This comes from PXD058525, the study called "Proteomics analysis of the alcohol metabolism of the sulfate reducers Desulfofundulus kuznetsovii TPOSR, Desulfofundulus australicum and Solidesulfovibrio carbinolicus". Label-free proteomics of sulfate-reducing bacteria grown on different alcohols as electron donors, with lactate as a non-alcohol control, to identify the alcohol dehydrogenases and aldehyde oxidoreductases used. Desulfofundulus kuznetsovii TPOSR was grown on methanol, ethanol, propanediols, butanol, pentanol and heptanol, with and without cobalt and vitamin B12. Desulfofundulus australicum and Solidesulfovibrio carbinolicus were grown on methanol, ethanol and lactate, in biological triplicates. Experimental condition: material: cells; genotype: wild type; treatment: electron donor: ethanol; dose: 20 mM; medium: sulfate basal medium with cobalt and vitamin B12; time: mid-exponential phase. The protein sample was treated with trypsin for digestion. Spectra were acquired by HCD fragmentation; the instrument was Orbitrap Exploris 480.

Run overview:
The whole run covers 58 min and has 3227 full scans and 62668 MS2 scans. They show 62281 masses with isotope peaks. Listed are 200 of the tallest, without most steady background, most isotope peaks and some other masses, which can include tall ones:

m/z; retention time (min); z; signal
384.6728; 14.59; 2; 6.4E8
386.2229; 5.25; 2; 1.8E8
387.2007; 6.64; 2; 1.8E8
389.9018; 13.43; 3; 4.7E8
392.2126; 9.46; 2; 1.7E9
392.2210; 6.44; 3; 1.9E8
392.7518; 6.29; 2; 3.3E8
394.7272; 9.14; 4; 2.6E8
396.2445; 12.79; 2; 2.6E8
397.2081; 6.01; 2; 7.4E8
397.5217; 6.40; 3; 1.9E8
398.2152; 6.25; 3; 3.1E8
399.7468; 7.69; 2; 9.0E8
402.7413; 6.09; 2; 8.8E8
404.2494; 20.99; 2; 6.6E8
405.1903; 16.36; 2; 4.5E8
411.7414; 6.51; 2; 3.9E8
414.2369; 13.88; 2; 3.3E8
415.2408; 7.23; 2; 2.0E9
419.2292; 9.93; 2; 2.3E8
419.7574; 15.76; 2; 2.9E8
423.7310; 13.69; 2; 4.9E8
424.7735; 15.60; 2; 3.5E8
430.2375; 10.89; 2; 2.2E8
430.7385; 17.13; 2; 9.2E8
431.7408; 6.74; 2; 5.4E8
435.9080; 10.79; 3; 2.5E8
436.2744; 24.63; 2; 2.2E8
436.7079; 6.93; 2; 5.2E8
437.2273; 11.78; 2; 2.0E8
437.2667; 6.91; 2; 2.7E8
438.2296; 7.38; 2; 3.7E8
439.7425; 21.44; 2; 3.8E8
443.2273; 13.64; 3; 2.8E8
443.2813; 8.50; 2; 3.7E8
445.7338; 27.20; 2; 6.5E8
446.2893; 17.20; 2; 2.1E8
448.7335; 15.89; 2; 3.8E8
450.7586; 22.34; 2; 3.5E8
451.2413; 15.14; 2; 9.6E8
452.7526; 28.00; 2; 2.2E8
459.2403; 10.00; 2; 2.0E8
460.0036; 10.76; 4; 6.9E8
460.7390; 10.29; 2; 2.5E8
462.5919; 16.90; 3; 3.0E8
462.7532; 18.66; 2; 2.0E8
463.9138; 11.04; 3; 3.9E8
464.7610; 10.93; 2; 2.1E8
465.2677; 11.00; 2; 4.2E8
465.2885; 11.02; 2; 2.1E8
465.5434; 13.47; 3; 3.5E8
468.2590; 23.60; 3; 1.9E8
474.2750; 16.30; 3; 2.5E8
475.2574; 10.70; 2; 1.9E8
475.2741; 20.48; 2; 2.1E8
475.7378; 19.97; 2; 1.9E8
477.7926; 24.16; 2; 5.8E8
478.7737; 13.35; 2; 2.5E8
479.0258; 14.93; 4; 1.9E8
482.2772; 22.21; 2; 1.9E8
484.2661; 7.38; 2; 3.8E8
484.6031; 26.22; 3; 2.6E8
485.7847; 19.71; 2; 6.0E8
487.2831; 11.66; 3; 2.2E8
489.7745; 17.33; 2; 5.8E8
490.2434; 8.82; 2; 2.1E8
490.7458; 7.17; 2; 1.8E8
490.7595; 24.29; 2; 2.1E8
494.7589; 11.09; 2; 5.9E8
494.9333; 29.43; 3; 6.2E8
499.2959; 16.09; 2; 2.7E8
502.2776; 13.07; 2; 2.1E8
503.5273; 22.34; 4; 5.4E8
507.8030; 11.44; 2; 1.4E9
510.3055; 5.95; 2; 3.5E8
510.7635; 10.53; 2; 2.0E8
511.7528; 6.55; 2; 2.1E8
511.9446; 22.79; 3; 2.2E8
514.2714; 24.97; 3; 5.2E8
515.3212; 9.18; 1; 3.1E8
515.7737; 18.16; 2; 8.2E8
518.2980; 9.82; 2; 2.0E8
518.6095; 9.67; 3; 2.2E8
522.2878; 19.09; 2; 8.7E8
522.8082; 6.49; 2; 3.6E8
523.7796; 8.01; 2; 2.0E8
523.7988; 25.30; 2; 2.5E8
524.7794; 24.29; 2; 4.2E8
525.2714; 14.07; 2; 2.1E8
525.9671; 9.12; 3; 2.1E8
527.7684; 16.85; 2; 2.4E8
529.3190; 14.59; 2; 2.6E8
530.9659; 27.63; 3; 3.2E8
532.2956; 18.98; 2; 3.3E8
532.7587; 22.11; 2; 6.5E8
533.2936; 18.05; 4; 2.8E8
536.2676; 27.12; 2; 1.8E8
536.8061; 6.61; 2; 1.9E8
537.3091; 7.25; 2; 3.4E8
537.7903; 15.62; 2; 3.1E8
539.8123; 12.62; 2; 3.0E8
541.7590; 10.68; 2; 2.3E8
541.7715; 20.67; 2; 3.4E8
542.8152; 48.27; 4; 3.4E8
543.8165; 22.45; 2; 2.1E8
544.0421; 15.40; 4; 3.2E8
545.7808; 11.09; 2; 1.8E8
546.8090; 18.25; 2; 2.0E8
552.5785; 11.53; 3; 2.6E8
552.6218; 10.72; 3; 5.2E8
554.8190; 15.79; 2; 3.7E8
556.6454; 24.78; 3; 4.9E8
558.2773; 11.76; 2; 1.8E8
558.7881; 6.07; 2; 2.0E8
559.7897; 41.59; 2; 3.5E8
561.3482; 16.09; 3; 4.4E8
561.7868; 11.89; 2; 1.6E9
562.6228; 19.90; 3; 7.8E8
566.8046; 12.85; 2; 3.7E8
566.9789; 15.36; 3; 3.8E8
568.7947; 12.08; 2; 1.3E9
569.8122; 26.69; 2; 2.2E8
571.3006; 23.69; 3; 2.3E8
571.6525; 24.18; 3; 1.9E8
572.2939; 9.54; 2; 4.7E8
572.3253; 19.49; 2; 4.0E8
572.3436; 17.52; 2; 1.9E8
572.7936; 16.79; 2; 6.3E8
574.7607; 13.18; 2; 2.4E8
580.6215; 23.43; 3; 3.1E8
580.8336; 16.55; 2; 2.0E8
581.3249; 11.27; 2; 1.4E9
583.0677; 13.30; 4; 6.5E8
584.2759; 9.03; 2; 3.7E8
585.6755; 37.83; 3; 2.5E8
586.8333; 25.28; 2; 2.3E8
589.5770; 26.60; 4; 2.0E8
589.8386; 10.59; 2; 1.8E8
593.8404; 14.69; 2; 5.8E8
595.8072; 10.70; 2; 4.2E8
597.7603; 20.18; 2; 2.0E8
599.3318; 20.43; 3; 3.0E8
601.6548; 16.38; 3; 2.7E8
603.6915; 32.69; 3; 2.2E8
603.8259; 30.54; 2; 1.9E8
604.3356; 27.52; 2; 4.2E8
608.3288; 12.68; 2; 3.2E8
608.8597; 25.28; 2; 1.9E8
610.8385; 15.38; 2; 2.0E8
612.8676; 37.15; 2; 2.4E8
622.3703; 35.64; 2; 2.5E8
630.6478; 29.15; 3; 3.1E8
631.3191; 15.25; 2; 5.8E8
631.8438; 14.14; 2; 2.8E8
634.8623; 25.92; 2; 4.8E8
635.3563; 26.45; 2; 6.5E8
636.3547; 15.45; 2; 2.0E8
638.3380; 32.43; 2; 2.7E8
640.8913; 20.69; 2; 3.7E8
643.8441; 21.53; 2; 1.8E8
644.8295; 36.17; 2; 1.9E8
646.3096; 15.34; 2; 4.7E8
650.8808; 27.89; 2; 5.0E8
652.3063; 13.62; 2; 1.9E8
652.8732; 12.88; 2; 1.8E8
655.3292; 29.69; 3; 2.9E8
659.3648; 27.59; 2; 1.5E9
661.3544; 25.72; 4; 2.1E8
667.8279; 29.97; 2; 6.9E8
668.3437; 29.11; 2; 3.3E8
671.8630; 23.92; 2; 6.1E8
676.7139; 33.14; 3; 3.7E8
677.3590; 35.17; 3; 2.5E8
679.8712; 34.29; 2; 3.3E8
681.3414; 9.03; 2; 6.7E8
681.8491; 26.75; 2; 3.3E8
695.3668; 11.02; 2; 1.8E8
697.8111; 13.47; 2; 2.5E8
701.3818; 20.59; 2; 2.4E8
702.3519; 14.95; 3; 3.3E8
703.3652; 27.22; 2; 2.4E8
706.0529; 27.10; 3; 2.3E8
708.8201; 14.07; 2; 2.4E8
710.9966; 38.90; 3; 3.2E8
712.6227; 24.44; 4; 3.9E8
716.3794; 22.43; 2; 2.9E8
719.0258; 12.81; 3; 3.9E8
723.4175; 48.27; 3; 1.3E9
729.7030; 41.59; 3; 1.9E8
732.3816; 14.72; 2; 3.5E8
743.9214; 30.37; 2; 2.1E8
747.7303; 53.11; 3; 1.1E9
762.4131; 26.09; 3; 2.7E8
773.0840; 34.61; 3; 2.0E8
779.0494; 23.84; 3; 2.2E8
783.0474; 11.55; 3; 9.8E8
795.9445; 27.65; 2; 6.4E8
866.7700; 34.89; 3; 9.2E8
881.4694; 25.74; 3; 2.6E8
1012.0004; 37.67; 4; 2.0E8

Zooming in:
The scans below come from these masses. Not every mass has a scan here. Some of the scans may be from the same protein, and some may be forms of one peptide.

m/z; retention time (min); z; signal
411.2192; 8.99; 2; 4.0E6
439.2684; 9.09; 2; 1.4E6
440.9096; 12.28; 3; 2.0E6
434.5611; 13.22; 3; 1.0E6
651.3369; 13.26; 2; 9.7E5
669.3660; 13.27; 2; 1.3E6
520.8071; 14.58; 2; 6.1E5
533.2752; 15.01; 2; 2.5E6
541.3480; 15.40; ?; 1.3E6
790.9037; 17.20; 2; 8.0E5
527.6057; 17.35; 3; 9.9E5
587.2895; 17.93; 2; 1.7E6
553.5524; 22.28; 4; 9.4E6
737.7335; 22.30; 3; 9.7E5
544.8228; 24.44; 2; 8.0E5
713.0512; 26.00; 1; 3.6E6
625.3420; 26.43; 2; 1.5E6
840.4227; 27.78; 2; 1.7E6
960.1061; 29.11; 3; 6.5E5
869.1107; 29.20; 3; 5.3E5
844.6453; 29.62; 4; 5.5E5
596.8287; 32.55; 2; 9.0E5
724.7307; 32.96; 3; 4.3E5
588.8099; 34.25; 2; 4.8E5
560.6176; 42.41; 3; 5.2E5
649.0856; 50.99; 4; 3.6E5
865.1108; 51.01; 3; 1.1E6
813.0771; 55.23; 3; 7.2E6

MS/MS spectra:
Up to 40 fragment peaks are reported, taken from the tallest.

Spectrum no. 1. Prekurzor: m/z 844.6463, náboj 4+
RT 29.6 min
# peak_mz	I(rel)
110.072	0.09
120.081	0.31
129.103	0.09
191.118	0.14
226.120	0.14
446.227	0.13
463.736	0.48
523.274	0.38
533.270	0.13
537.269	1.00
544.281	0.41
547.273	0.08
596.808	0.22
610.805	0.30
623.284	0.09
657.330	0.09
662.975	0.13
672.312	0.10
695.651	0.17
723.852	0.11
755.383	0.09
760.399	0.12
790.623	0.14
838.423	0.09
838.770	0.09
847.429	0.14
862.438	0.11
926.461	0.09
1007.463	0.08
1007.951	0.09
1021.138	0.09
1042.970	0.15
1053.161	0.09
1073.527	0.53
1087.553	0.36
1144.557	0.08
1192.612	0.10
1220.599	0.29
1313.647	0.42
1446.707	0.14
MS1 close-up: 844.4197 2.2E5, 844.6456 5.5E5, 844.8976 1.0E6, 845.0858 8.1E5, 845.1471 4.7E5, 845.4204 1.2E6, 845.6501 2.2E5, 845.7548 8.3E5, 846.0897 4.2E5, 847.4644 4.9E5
Peptide candidates:
  FAPGAWGYDEHINTPAHYGFAPESGGIDATAR | 60%
Source protein: Selenocysteine lyase (C3Y92_06890, A0A4P6HK48, Solidesulfovibrio carbinolicus), if the peptide is right
What each peak is: 110.07 immonium H, 120.08 immonium F, 191.12 a2+, 226.12 internal APG, 533.27 y5+, 537.27 y11++, 695.65 b19+++, 760.40 y8+, 847.43 y9+, 1042.97 b19++, 1053.16 y30+++, 1073.53 y11+, 1144.56 y12+
Likely interfering peptide: RANHLYGNFFPEPQAMLTPDSK (3+, m/z 845.09): 446.23 y4+, 547.27 y5+, 862.44 y8+, 926.46 b8+, 1087.55 y10+, 1220.60 b10+, 1313.65 y12+, 1446.71 b12+

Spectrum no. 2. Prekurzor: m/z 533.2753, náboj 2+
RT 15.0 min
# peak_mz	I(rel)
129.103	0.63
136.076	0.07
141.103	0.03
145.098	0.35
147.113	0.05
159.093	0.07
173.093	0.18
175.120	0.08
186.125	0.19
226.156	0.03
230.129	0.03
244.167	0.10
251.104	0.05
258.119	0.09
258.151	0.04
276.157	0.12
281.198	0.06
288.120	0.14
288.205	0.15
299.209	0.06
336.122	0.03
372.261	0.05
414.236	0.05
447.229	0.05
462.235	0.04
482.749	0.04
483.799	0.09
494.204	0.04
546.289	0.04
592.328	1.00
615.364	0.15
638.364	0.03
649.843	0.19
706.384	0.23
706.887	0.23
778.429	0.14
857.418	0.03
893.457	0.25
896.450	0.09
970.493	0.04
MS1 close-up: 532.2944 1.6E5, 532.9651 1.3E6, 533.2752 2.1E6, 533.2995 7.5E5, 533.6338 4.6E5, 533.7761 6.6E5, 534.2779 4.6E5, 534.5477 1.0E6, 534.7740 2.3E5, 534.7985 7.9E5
Peptide candidates:
  TADYGWKPK | 99%
Source protein: 3-beta hydroxysteroid dehydrogenase (C3Y92_03595, A0A4P6HIW9, Solidesulfovibrio carbinolicus)
What each peak is: 129.10 y1-H2O+, 136.08 immonium Y, 145.10 a2+, 147.11 y1+, 159.09 immonium W, 173.09 b2+, 226.16 y2-H2O+, 244.17 y2+, 288.12 b3+, 336.12 internal DYG, 372.26 y3+, 447.23 y7++, 482.75 y8++, 615.36 y5+, 778.43 y6+, 893.46 y7+

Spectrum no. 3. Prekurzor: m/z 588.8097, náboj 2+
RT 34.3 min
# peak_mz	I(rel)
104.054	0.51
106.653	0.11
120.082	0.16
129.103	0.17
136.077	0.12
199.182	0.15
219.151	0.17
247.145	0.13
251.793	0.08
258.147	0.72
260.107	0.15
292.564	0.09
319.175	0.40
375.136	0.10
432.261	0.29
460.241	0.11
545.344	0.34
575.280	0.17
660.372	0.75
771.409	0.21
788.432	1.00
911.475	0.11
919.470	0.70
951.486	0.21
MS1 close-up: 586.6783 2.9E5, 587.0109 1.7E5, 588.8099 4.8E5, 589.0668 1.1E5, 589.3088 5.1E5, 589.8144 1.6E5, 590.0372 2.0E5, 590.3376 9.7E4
Peptide candidates:
  SGLMQDLLSGR | 99%
Source protein: Type I restriction modification DNA specificity domain-containing protein (C3Y92_08525, A0A4P6HMR1, Solidesulfovibrio carbinolicus)
What each peak is: 104.05 immonium M, 258.15 b3+, 260.11 internal MQ, 319.18 y3+, 375.14 internal MQD, 432.26 y4+, 460.24 y8++, 545.34 y5+, 660.37 y6+, 771.41 y7-NH3+, 788.43 y7+, 919.47 y8+

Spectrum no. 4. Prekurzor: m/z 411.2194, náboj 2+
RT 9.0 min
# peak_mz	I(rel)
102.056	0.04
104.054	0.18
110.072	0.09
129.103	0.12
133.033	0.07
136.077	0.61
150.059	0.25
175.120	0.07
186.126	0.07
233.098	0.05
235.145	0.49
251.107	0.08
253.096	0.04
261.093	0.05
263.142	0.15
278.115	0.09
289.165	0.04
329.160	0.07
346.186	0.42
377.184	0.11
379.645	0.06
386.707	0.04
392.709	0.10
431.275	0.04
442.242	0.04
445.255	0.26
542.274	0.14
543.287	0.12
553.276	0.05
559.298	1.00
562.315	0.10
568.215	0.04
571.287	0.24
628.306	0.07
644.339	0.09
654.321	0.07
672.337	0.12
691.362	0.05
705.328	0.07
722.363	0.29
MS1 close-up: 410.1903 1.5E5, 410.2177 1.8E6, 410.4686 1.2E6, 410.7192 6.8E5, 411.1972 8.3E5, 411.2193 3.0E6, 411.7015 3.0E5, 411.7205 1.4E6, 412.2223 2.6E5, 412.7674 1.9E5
Peptide candidates:
  VYNVGGGR | 99%
Source protein: 3-beta hydroxysteroid dehydrogenase (C3Y92_03595, A0A4P6HIW9, Solidesulfovibrio carbinolicus)
What each peak is: 136.08 immonium Y, 175.12 y1+, 235.15 a2+, 263.14 b2+, 278.12 internal YN, 289.17 y3+, 329.16 y4-NH3+, 346.19 y4+, 377.18 b3+, 445.26 y5+, 542.27 y6-NH3+, 559.30 y6+, 722.36 y7+

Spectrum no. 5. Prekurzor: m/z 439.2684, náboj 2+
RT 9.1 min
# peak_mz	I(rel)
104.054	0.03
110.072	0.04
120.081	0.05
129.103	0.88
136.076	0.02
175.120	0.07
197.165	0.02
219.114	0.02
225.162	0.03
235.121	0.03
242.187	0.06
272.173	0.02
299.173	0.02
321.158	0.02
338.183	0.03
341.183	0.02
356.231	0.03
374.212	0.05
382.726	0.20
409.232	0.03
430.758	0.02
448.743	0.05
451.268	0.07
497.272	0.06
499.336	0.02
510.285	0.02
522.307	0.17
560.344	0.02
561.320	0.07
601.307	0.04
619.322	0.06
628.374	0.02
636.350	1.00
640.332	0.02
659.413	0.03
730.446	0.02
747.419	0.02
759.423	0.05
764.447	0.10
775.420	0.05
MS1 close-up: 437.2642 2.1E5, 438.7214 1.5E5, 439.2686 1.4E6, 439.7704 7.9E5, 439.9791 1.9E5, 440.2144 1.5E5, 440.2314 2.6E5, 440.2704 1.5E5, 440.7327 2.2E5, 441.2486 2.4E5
Peptide candidates:
  LKNALYR | 99%
Source protein: Selenocysteine lyase (C3Y92_06890, A0A4P6HK48, Solidesulfovibrio carbinolicus)
What each peak is: 136.08 immonium Y, 175.12 y1+, 225.16 b2-NH3+, 242.19 b2+, 299.17 internal NAL, 321.16 y2-NH3+, 338.18 y2+, 356.23 b3+, 374.21 y6-NH3++, 382.73 y6++, 430.76 p-NH3++, 451.27 y3+, 522.31 y4+, 619.32 y5-NH3+, 636.35 y5+, 747.42 y6-NH3+, 764.45 y6+

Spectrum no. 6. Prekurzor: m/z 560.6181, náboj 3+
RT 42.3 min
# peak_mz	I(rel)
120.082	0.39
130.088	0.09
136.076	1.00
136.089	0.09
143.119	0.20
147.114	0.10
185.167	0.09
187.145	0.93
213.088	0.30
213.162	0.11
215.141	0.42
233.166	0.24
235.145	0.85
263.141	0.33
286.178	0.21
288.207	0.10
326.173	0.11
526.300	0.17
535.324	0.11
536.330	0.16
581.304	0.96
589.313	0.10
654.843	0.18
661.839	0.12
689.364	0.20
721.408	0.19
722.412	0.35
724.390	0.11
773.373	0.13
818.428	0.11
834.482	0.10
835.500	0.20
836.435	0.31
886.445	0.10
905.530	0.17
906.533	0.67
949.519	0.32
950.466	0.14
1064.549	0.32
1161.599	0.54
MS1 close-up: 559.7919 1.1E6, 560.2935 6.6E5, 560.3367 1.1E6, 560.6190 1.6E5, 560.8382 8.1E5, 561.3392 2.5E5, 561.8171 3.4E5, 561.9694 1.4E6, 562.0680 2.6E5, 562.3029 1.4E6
Peptide candidates: unknown
Several fragments fit a peptide of similar m/z: TLALWGLAFK (2+, m/z 560.33): 147.11 y1+, 215.14 b2+, 286.18 b3+, 535.32 y5+, 721.41 y6+, 834.48 y7+, 905.53 y8+

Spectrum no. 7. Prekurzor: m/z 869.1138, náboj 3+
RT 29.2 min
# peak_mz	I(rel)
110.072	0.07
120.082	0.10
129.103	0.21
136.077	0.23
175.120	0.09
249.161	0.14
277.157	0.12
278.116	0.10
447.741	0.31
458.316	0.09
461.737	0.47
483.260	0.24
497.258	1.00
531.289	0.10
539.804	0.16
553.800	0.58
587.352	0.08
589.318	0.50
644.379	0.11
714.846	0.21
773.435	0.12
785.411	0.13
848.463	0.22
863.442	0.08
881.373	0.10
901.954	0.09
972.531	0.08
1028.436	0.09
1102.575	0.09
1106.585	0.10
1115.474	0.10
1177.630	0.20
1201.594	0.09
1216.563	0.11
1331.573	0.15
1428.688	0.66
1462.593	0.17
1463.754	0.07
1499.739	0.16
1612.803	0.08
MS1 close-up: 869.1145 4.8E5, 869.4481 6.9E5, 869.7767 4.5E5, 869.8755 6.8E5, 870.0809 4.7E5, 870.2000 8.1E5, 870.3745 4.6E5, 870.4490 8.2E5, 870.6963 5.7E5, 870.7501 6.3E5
Peptide candidates:
  AQGRPFAGHALAPDDEAQWEALVR | 90%
Source protein: Selenocysteine lyase (C3Y92_06890, A0A4P6HK48, Solidesulfovibrio carbinolicus)
What each peak is: 110.07 immonium H, 120.08 immonium F, 175.12 y1+, 458.32 y4+, 461.74 b9++, 497.26 b10++, 553.80 b11++, 587.35 y5+, 589.32 b12++, 714.85 y12++, 773.44 y6+, 785.41 b8+, 901.95 y16-H2O++, 972.53 y8+, 1106.59 b11+, 1177.63 b12+, 1428.69 y12+, 1612.80 y14+

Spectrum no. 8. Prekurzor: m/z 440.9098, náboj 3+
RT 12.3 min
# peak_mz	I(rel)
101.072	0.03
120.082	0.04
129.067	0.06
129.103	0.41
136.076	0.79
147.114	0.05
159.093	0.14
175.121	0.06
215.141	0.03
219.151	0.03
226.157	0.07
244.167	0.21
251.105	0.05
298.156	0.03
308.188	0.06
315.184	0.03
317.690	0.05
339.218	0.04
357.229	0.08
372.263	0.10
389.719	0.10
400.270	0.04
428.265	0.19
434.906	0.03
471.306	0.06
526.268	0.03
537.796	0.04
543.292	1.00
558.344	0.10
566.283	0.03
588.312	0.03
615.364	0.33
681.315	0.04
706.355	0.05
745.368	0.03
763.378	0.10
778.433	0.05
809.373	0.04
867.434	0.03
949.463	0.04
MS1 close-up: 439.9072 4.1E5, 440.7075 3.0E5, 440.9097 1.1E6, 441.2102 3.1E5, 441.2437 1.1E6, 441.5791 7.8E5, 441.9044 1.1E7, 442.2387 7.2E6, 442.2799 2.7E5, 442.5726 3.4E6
Relative to scan 2, the neutral mass is about 255.17 Da heavier. Recurring here: that scan's y1+, y2+, y3+, y5+ and y6+. Shifted by that mass: that scan's b2+ to 428.27 (b4+ here), b3+ to 543.29 (b5+ here).
Peptide candidates:
  RVTADYGWKPK | 99%
Source protein: 3-beta hydroxysteroid dehydrogenase (C3Y92_03595, A0A4P6HIW9, Solidesulfovibrio carbinolicus)
What each peak is: 120.08 b2-NH3++, 129.10 y1-H2O+, 136.08 immonium Y, 147.11 y1+, 159.09 immonium W, 226.16 y2-H2O+, 244.17 y2+, 308.19 y5++, 315.18 internal WK, 339.22 b3-H2O+, 357.23 b3+, 372.26 y3+, 389.72 y6++, 400.27 a4+, 428.27 b4+, 434.91 p-H2O+++, 526.27 b5-NH3+, 543.29 b5+, 558.34 y4+, 615.36 y5+, 706.36 b6+, 745.37 b7-H2O+, 763.38 b7+, 778.43 y6+, 949.46 b8+

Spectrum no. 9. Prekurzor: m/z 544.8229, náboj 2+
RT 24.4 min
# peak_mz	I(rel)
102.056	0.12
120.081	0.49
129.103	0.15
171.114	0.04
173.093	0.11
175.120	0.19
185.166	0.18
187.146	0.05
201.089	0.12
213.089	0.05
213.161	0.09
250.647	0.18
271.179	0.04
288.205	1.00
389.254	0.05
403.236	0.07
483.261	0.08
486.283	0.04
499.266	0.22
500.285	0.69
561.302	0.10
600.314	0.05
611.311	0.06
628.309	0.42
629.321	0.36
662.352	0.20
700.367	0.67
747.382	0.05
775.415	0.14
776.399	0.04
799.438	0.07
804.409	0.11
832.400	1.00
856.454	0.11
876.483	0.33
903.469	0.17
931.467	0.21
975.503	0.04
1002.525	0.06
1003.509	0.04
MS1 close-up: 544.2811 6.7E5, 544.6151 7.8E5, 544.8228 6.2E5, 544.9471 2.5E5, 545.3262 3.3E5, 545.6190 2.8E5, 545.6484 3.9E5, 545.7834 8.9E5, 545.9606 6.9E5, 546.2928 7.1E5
Peptide candidates:
  VLTLTGDTLR | 99%
Source protein: Glycerate kinase (C3Y92_12975, A0A4P6I2M9, Solidesulfovibrio carbinolicus)
What each peak is: 175.12 y1+, 185.17 a2+, 213.16 b2+, 271.18 y2-NH3+, 288.21 y2+, 389.25 y3+, 486.28 y9-H2O++, 561.30 y5+, 662.35 y6+, 876.48 y8+
Likely interfering peptide: NRIDEFGVAEPDIR (3+, m/z 544.28): 499.27 b4+, 500.29 y4+, 628.31 b5+, 700.37 y6+, 799.44 y7+, 832.40 b7+, 856.45 y8+, 931.47 b8+

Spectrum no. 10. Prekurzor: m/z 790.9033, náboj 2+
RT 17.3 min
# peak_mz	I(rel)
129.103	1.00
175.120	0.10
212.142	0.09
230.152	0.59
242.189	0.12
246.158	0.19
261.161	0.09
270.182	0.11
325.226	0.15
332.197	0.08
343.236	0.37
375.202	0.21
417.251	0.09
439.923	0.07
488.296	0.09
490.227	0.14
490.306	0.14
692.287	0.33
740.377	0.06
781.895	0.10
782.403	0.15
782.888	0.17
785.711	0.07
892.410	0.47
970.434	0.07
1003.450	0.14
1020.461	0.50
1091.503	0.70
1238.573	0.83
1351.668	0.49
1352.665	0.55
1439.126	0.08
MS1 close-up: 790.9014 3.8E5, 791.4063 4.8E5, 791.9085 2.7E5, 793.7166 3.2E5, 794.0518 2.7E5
Peptide candidates:
  TKLFAQTVSDDEAR | 99%
Source protein: Selenocysteine lyase (C3Y92_06890, A0A4P6HK48, Solidesulfovibrio carbinolicus)
What each peak is: 175.12 y1+, 212.14 b2-H2O+, 230.15 b2+, 242.19 internal KL, 246.16 y2+, 261.16 internal LF, 325.23 b3-H2O+, 332.20 internal LFA, 343.24 b3+, 375.20 y3+, 490.23 y4+, 490.31 b4+, 692.29 y6+, 740.38 y13++, 781.90 p-H2O++, 782.40 p-NH3++, 892.41 y8+, 1003.45 y9-NH3+, 1020.46 y9+, 1091.50 y10+, 1238.57 y11+, 1351.67 y12+, 1352.67 y12+ isotope

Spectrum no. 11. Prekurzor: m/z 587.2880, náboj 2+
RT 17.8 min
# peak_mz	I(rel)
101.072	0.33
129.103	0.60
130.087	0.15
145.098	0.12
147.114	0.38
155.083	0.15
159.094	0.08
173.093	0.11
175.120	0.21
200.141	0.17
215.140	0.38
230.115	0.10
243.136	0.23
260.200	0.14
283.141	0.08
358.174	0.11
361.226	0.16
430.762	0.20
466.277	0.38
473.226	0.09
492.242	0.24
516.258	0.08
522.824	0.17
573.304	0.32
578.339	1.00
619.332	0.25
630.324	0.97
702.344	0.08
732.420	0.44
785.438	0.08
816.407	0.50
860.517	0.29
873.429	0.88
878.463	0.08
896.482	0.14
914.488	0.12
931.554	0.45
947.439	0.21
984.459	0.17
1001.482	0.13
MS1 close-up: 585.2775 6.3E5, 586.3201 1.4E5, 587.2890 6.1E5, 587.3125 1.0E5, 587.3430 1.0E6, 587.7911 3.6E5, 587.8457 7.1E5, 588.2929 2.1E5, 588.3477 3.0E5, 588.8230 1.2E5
Peptide candidates:
  ATQGWGPDSVR | 99%
Source protein: Selenocysteine lyase (C3Y92_06890, A0A4P6HK48, Solidesulfovibrio carbinolicus)
What each peak is: 101.07 immonium Q, 145.10 a2+, 155.08 b2-H2O+, 159.09 immonium W, 173.09 b2+, 175.12 y1+, 283.14 b3-H2O+, 358.17 b4+, 361.23 y3+, 492.24 y9-H2O++, 573.30 y5+, 630.32 y6+, 816.41 y7+, 873.43 y8+, 984.46 y9-NH3+, 1001.48 y9+
Likely interfering peptide: ELAKLEETIK (2+, m/z 587.34): 147.11 y1+, 243.14 b2+, 260.20 y2+, 619.33 y5+, 732.42 y6+, 860.52 y7+, 914.49 b8+, 931.55 y8+

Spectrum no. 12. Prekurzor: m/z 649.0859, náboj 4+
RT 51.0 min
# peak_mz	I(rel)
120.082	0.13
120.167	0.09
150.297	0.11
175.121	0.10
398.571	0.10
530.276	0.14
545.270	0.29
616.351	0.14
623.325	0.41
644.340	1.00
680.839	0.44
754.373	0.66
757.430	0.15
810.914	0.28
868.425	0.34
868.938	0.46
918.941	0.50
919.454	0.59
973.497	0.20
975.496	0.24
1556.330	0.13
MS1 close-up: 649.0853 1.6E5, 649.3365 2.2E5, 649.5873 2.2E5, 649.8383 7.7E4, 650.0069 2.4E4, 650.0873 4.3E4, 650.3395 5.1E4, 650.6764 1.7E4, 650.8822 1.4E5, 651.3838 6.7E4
Peptide candidates:
  RSAETVLTDLFDWVRDNEASLR | 90%
Source protein: 3-beta hydroxysteroid dehydrogenase (C3Y92_03595, A0A4P6HIW9, Solidesulfovibrio carbinolicus)
What each peak is: 120.08 immonium F, 175.12 y1+, 545.27 b5+, 623.33 y10++, 644.34 b6+, 680.84 y11++, 754.37 y12++, 757.43 b7+, 810.91 y13++, 868.43 y14++, 973.50 b9+, 975.50 y16++

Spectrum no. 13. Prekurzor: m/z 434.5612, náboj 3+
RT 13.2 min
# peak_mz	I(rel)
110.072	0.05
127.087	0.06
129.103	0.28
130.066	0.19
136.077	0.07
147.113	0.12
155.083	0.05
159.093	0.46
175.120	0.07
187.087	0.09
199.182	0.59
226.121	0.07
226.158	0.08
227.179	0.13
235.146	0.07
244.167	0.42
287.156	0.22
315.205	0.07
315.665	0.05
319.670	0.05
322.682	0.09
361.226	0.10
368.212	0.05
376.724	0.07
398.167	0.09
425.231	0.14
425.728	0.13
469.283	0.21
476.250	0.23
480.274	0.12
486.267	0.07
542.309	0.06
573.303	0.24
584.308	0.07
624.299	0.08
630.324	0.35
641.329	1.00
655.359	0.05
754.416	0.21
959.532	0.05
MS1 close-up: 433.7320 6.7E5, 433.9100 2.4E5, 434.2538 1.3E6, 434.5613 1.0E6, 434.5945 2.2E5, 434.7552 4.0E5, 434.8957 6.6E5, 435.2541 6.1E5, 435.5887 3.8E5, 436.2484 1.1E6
Compared with scan 11, this peptide measures about 128.10 Da heavier. The peaks in common include that scan's y1+, y3+, y5+ and y6+. Shifted by that mass: scan 11's b4+ to 486.27 (b5+ here).
Peptide candidates:
  KATQGWGPDSVR | 99%
Source protein: Selenocysteine lyase (C3Y92_06890, A0A4P6HK48, Solidesulfovibrio carbinolicus)
What each peak is: 159.09 immonium W, 175.12 y1+, 287.16 y5++, 315.67 y6++, 361.23 y3+, 476.25 y4+, 486.27 b5+, 573.30 y5+, 630.32 y6+
Likely interfering peptide: LLGGPDAPK (2+, m/z 434.25): 147.11 y1+, 227.18 b2+, 244.17 y2+, 315.21 y3+, 584.31 y6+, 641.33 y7+, 754.42 y8+

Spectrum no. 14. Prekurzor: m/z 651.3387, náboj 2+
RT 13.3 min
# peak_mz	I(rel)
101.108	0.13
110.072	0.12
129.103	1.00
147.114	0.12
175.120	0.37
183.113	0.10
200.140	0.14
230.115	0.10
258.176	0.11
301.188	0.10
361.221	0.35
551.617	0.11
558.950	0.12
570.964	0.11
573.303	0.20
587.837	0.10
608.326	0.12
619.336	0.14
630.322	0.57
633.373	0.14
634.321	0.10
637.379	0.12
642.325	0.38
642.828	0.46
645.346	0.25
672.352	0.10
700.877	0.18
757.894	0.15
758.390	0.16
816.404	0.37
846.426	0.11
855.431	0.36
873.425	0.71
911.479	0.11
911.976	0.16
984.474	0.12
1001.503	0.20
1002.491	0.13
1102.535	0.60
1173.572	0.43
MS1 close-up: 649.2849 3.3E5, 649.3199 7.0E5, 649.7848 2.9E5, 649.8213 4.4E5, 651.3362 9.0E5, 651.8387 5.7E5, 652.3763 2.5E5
Same neutral mass as scan 13, at another charge and at about the same time. Shared peaks include scan 13's y1+, y3+, y5+ and y6+.
Peptide candidates:
  KATQGWGPDSVR | 99%
Source protein: Selenocysteine lyase (C3Y92_06890, A0A4P6HK48, Solidesulfovibrio carbinolicus)
What each peak is: 101.11 a1+, 175.12 y1+, 183.11 b2-NH3+, 200.14 b2+, 230.12 internal TQ, 301.19 b3+, 361.22 y3+, 573.30 y5+, 630.32 y6+, 642.33 p-H2O++, 642.83 p-NH3++, 672.35 b6+, 816.40 y7+, 873.43 y8+, 1102.54 y10+, 1173.57 y11+

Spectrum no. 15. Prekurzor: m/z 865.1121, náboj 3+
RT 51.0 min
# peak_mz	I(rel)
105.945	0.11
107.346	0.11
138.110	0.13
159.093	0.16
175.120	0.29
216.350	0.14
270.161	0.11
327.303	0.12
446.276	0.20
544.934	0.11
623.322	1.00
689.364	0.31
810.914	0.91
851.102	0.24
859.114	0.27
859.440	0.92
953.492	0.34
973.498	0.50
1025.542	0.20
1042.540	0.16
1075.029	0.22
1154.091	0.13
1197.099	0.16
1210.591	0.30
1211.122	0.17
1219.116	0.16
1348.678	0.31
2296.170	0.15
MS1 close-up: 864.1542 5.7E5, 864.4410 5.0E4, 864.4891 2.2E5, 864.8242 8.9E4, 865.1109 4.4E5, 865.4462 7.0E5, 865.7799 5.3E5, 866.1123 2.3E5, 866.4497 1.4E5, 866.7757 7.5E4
The same neutral mass as scan 12, in a different charge state and at about the same time. Recurring here: scan 12's b9+, y1+, y10++ and y13++.
Peptide candidates:
  RSAETVLTDLFDWVRDNEASLR | 90%
Source protein: 3-beta hydroxysteroid dehydrogenase (C3Y92_03595, A0A4P6HIW9, Solidesulfovibrio carbinolicus)
What each peak is: 159.09 immonium W, 175.12 y1+, 446.28 y4+, 623.32 y10++, 689.36 y6+, 810.91 y13++, 859.11 p-H2O+++, 859.44 p-NH3+++, 973.50 b9+, 1042.54 y9-NH3+, 1210.59 y21-NH3++, 1219.12 y21++, 1348.68 b12+

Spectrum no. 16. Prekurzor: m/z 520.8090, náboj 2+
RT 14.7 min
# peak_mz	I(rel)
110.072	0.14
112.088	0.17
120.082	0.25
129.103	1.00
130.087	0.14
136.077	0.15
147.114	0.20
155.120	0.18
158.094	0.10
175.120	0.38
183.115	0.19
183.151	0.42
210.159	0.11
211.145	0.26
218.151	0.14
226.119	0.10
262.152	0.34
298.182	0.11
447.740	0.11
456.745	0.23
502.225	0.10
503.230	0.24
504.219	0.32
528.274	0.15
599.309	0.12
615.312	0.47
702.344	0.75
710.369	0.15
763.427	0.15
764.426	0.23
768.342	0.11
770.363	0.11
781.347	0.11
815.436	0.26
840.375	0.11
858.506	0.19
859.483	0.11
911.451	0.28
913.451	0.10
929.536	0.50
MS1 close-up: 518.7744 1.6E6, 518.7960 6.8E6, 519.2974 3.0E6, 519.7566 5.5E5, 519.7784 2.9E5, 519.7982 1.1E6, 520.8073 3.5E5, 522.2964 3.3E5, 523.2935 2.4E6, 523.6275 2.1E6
Peptide candidates: none found

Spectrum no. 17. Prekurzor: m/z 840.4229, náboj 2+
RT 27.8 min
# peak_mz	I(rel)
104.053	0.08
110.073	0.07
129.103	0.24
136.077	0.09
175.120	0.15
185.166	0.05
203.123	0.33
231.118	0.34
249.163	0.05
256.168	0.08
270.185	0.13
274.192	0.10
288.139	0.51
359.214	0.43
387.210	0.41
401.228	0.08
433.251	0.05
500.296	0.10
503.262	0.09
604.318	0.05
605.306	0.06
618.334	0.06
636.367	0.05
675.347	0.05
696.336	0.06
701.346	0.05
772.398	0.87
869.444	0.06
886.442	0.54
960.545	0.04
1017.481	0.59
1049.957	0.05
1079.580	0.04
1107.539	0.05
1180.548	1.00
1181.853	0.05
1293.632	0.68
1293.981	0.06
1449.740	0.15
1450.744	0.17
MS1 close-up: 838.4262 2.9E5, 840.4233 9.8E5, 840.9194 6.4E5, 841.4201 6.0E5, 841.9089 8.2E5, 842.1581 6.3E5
Peptide candidates:
  MVGVIYMNPATGAAER | 99%
Source protein: Selenocysteine lyase (C3Y92_06890, A0A4P6HK48, Solidesulfovibrio carbinolicus)
What each peak is: 104.05 immonium M, 136.08 immonium Y, 175.12 y1+, 203.12 a2+, 231.12 b2+, 256.17 internal VGV, 270.19 internal GVI, 288.14 b3+, 359.21 a4+, 387.21 b4+, 433.25 internal GVIY, 500.30 b5+, 503.26 y5+, 604.32 y6+, 675.35 y7+, 772.40 y8+, 886.44 y9+, 1017.48 y10+, 1180.55 y11+, 1293.63 y12+, 1449.74 y14+, 1450.74 y14+ isotope

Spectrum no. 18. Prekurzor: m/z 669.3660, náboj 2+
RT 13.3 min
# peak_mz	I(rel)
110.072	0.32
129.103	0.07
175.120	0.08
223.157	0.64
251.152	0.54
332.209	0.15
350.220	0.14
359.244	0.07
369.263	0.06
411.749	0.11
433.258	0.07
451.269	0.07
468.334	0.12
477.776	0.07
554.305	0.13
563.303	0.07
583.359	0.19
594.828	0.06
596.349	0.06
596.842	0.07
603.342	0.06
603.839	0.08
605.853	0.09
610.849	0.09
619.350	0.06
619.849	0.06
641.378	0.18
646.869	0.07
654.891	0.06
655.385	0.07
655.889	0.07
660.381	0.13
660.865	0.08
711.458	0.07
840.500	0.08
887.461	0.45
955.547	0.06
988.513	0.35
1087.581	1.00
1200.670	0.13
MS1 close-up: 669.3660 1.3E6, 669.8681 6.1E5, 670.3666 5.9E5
Peptide candidates:
  HIVTPTTNDALR | 99%
Source protein: Selenocysteine lyase (C3Y92_06890, A0A4P6HK48, Solidesulfovibrio carbinolicus)
What each peak is: 110.07 immonium H, 175.12 y1+, 223.16 a2+, 251.15 b2+, 332.21 b3-H2O+, 350.22 b3+, 359.24 y3+, 433.26 b4-H2O+, 451.27 b4+, 887.46 y8+, 988.51 y9+, 1087.58 y10+, 1200.67 y11+

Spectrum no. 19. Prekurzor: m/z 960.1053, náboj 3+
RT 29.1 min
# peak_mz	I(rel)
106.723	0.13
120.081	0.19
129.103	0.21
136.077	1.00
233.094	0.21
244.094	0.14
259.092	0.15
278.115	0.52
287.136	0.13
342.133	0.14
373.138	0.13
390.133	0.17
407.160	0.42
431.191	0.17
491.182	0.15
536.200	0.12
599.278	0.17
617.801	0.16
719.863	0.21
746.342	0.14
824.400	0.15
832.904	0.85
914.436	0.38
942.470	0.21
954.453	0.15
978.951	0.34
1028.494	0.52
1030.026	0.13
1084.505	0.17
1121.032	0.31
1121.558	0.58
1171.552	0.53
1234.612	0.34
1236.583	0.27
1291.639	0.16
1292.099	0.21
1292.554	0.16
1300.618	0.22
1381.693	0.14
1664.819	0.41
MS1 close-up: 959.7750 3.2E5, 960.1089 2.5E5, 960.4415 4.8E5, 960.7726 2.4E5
Peptide candidates: no reliable match

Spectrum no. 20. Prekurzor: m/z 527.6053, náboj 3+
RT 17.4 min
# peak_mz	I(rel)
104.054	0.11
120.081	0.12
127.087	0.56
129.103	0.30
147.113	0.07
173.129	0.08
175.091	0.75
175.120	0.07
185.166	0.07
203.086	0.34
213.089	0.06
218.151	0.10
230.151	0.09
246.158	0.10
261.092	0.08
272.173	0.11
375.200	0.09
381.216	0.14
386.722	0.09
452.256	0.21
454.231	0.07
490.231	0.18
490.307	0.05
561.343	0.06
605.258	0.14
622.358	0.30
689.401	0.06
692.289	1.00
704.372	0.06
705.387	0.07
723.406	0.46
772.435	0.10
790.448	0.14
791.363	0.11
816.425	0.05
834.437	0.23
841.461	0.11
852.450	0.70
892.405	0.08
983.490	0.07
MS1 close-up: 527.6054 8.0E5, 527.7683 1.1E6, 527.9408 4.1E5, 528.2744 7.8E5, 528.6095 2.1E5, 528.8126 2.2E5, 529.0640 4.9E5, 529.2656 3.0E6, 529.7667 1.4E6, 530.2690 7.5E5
The same neutral mass as scan 10, at another charge and at about the same time. Recurring here: that scan's b2+, b4+, y1+, y2+, y3+, y4+, y6+ and y8+.
Peptide candidates:
  TKLFAQTVSDDEAR | 99%
Source protein: Selenocysteine lyase (C3Y92_06890, A0A4P6HK48, Solidesulfovibrio carbinolicus)
What each peak is: 120.08 immonium F, 175.12 y1+, 230.15 b2+, 246.16 y2+, 272.17 b5-H2O++, 375.20 y3+, 386.72 b7-H2O++, 490.23 y4+, 490.31 b4+, 561.34 b5+, 605.26 y5+, 689.40 b6+, 692.29 y6+, 772.44 b7-H2O+, 790.45 b7+, 791.36 y7+, 892.41 y8+
Likely interfering peptide: AMETGLAYAK (2+, m/z 527.77): 147.11 y1+, 203.09 b2+, 218.15 y2+, 381.22 y3+, 452.26 y4+, 622.36 y6+, 723.41 y7+, 852.45 y8+, 983.49 y9+

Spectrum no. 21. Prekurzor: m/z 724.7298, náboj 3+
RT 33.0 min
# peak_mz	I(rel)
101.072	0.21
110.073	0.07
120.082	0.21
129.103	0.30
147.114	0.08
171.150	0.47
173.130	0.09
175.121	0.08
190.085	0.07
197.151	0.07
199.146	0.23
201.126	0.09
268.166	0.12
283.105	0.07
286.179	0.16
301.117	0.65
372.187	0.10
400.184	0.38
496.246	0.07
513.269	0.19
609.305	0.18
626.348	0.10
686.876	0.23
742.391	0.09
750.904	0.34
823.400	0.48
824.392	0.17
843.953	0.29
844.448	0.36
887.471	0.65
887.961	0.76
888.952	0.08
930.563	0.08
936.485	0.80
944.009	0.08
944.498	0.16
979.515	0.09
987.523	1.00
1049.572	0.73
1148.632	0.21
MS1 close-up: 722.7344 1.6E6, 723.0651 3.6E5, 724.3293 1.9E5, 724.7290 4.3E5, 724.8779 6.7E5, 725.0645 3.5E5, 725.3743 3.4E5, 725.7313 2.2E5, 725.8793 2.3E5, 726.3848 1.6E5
Peptide candidates:
  VVSLSWQSNESGLILPMRR | 90%
Source protein: Selenocysteine lyase (C3Y92_06890, A0A4P6HK48, Solidesulfovibrio carbinolicus)
What each peak is: 101.07 immonium Q, 171.15 a2+, 175.12 y1+, 199.15 b2+, 268.17 b3-H2O+, 286.18 b3+, 686.88 y12++, 742.39 y13-NH3++, 750.90 y13++, 843.95 y14++, 844.45 y14++ isotope, 887.47 b8+, 944.01 y16++, 987.52 y17++

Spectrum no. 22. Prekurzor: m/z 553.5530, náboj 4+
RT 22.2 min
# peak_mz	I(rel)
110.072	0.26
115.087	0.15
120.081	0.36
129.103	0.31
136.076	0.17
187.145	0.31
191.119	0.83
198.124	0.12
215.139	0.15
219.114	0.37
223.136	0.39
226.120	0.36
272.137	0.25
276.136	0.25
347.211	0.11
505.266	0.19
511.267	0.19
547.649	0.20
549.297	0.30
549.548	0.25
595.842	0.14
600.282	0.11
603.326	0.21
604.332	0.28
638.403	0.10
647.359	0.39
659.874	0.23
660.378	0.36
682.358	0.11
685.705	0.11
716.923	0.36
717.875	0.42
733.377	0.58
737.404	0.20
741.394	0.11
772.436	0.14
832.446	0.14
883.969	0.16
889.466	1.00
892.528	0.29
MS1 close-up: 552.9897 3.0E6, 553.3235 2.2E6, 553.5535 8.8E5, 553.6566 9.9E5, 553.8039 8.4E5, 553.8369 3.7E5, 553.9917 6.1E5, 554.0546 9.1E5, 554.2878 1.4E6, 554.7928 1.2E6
Peptide candidates:
  RDPVNRPADLAIYIGDNRR | 90%
Source protein: 3-beta hydroxysteroid dehydrogenase (C3Y92_03595, A0A4P6HIW9, Solidesulfovibrio carbinolicus)
What each peak is: 136.08 immonium Y, 223.14 y3++, 226.12 b4-NH3++, 272.14 b2+, 511.27 b9++, 549.30 p-NH3++++, 549.55 p-NH3++++ isotope, 595.84 y10++, 600.28 y5-NH3+, 603.33 b11++, 647.36 y17+++, 659.87 b12++, 660.38 b12++ isotope, 685.71 y18+++, 737.40 y13++, 741.39 b13++, 883.97 b16++, 889.47 b8-NH3+

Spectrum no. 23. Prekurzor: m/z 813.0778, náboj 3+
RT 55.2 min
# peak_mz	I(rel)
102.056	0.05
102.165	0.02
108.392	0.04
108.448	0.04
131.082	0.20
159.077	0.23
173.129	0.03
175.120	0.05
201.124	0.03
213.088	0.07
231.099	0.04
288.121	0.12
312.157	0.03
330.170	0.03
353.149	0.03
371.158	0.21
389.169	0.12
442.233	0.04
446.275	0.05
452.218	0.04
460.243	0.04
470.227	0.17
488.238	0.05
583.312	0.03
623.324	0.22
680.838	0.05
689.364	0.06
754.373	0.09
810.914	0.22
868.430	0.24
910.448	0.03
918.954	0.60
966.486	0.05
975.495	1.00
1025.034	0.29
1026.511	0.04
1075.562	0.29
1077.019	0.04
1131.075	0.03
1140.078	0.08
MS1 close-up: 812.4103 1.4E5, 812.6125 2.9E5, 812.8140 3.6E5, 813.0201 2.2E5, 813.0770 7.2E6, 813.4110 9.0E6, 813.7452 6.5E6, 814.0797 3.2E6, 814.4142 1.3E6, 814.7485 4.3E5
Compared with scan 15, the neutral mass is about 156.10 Da lighter. Recurring here: that scan's y1+, y4+, y6+, y10++ and y13++.
Peptide candidates:
  SAETVLTDLFDWVRDNEASLR | 99%
Source protein: 3-beta hydroxysteroid dehydrogenase (C3Y92_03595, A0A4P6HIW9, Solidesulfovibrio carbinolicus)
What each peak is: 102.06 immonium E, 131.08 a2+, 159.08 b2+, 173.13 internal TV-CO, 175.12 y1+, 201.12 internal TV, 213.09 internal ET-H2O, 231.10 internal ET, 288.12 b3+, 312.16 internal ETV-H2O, 330.17 internal ETV, 371.16 b4-H2O+, 389.17 b4+, 446.28 y4+, 460.24 a5+, 470.23 b5-H2O+, 488.24 b5+, 583.31 b6-H2O+, 623.32 y10++, 680.84 y11++, 689.36 y6+, 754.37 y12++, 810.91 y13++, 868.43 y14++, 918.95 y15++, 966.49 y16-H2O++, 975.50 y16++, 1025.03 y17++, 1075.56 y18++, 1131.08 y19-H2O++, 1140.08 y19++

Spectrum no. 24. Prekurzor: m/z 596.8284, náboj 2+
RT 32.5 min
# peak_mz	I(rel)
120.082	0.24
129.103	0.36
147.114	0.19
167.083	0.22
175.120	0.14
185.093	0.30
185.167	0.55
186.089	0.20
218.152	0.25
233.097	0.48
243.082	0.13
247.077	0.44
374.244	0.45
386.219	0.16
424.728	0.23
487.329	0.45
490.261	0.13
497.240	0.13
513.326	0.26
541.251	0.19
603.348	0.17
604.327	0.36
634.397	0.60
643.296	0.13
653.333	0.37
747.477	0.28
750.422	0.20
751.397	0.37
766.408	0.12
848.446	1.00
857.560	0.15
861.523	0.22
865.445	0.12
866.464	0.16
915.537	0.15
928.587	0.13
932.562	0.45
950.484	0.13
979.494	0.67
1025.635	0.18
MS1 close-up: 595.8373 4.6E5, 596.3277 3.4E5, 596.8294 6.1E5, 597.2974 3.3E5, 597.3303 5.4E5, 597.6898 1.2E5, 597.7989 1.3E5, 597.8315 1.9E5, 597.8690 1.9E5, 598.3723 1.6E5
Peptide candidates:
  EMANLFLGVAK | 99%
Source protein: Glycerate kinase (C3Y92_12975, A0A4P6I2M9, Solidesulfovibrio carbinolicus)
What each peak is: 120.08 immonium F, 129.10 y1-H2O+, 147.11 y1+, 218.15 y2+, 233.10 a2+, 243.08 b2-H2O+, 374.24 y4+, 487.33 y5+, 541.25 b5-H2O+, 634.40 y6+, 747.48 y7+, 861.52 y8+, 915.54 y9-NH3+, 932.56 y9+

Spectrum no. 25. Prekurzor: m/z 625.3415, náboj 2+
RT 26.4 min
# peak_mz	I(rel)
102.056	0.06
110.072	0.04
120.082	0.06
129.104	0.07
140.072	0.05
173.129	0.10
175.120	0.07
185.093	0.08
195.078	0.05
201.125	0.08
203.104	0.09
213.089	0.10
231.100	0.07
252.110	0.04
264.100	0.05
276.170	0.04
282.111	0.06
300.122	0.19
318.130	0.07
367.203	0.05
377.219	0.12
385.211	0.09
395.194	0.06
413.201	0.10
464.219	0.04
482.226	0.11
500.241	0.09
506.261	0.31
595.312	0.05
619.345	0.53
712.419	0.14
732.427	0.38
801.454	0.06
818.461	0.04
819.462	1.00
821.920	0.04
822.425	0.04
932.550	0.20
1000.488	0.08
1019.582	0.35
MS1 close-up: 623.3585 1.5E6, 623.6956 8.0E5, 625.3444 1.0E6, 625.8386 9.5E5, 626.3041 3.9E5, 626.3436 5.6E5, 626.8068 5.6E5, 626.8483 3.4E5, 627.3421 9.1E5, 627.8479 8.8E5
Peptide candidates:
  ETSLSLLETTR | 99%
Source protein: 3-beta hydroxysteroid dehydrogenase (C3Y92_03595, A0A4P6HIW9, Solidesulfovibrio carbinolicus)
What each peak is: 102.06 a1+, 173.13 internal SL-CO, 175.12 y1+, 201.13 internal SL, 203.10 a2+, 213.09 b2-H2O+, 231.10 b2+, 276.17 y2+, 300.12 b3-H2O+, 318.13 b3+, 377.22 y3+, 413.20 b4-H2O+, 500.24 b5-H2O+, 506.26 y4+, 619.35 y5+, 732.43 y6+, 801.45 y7-H2O+, 819.46 y7+, 932.55 y8+, 1019.58 y9+

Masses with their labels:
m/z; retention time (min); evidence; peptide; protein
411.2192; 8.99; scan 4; VYNVGGGR; 3-beta hydroxysteroid dehydrogenase (A0A4P6HIW9)
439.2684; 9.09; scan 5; LKNALYR; Selenocysteine lyase (A0A4P6HK48)
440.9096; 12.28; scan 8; RVTADYGWKPK; 3-beta hydroxysteroid dehydrogenase (A0A4P6HIW9)
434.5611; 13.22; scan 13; KATQGWGPDSVR; Selenocysteine lyase (A0A4P6HK48)
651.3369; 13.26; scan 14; KATQGWGPDSVR; Selenocysteine lyase (A0A4P6HK48)
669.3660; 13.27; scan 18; HIVTPTTNDALR; Selenocysteine lyase (A0A4P6HK48)
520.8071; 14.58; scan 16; not assigned; -
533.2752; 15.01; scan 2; TADYGWKPK; 3-beta hydroxysteroid dehydrogenase (A0A4P6HIW9)
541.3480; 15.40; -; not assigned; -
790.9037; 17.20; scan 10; TKLFAQTVSDDEAR; Selenocysteine lyase (A0A4P6HK48)
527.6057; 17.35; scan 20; TKLFAQTVSDDEAR; Selenocysteine lyase (A0A4P6HK48)
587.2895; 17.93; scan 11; ATQGWGPDSVR; Selenocysteine lyase (A0A4P6HK48)
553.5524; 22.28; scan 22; RDPVNRPADLAIYIGDNRR; 3-beta hydroxysteroid dehydrogenase (A0A4P6HIW9)
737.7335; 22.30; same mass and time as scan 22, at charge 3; RDPVNRPADLAIYIGDNRR; 3-beta hydroxysteroid dehydrogenase (A0A4P6HIW9)
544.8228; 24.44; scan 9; VLTLTGDTLR; Glycerate kinase (A0A4P6I2M9)
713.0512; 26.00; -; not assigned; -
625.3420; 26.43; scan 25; ETSLSLLETTR; 3-beta hydroxysteroid dehydrogenase (A0A4P6HIW9)
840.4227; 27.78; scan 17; MVGVIYMNPATGAAER; Selenocysteine lyase (A0A4P6HK48)
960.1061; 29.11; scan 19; not assigned; -
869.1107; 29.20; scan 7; AQGRPFAGHALAPDDEAQWEALVR; Selenocysteine lyase (A0A4P6HK48)
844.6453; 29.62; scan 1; FAPGAWGYDEHINTPAHYGFAPESGGIDATAR (uncertain); Selenocysteine lyase (A0A4P6HK48), if the peptide is right
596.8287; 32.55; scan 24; EMANLFLGVAK; Glycerate kinase (A0A4P6I2M9)
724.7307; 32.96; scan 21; VVSLSWQSNESGLILPMRR; Selenocysteine lyase (A0A4P6HK48)
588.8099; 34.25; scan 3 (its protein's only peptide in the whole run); SGLMQDLLSGR; Type I restriction modification DNA specificity domain-containing protein (A0A4P6HMR1) (rests on one peptide)
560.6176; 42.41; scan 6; not assigned; -
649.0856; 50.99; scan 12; RSAETVLTDLFDWVRDNEASLR; 3-beta hydroxysteroid dehydrogenase (A0A4P6HIW9)
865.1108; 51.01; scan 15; RSAETVLTDLFDWVRDNEASLR; 3-beta hydroxysteroid dehydrogenase (A0A4P6HIW9)
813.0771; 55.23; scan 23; SAETVLTDLFDWVRDNEASLR; 3-beta hydroxysteroid dehydrogenase (A0A4P6HIW9)

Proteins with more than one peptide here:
- Scans 2, 4, 8, 12, 15, 22, 23 and 25: 7 peptides of 3-beta hydroxysteroid dehydrogenase (C3Y92_03595, A0A4P6HIW9, Solidesulfovibrio carbinolicus). These scans cover residues 268-286 and 300-350 of its 355 residues.
- Scans 5, 7, 10, 11, 13, 14, 17, 18, 20 and 21: 8 peptides of Selenocysteine lyase (C3Y92_06890, A0A4P6HK48, Solidesulfovibrio carbinolicus). These scans cover residues 41-64, 189-200, 204-217, 245-263, 313-328, 407-413 and 430-441 of its 523 residues. Scan 1 may belong here too.
- Scans 9 and 24: 2 peptides of Glycerate kinase (C3Y92_12975, A0A4P6I2M9, Solidesulfovibrio carbinolicus). These scans cover residues 28-37 and 313-323 of its 452 residues.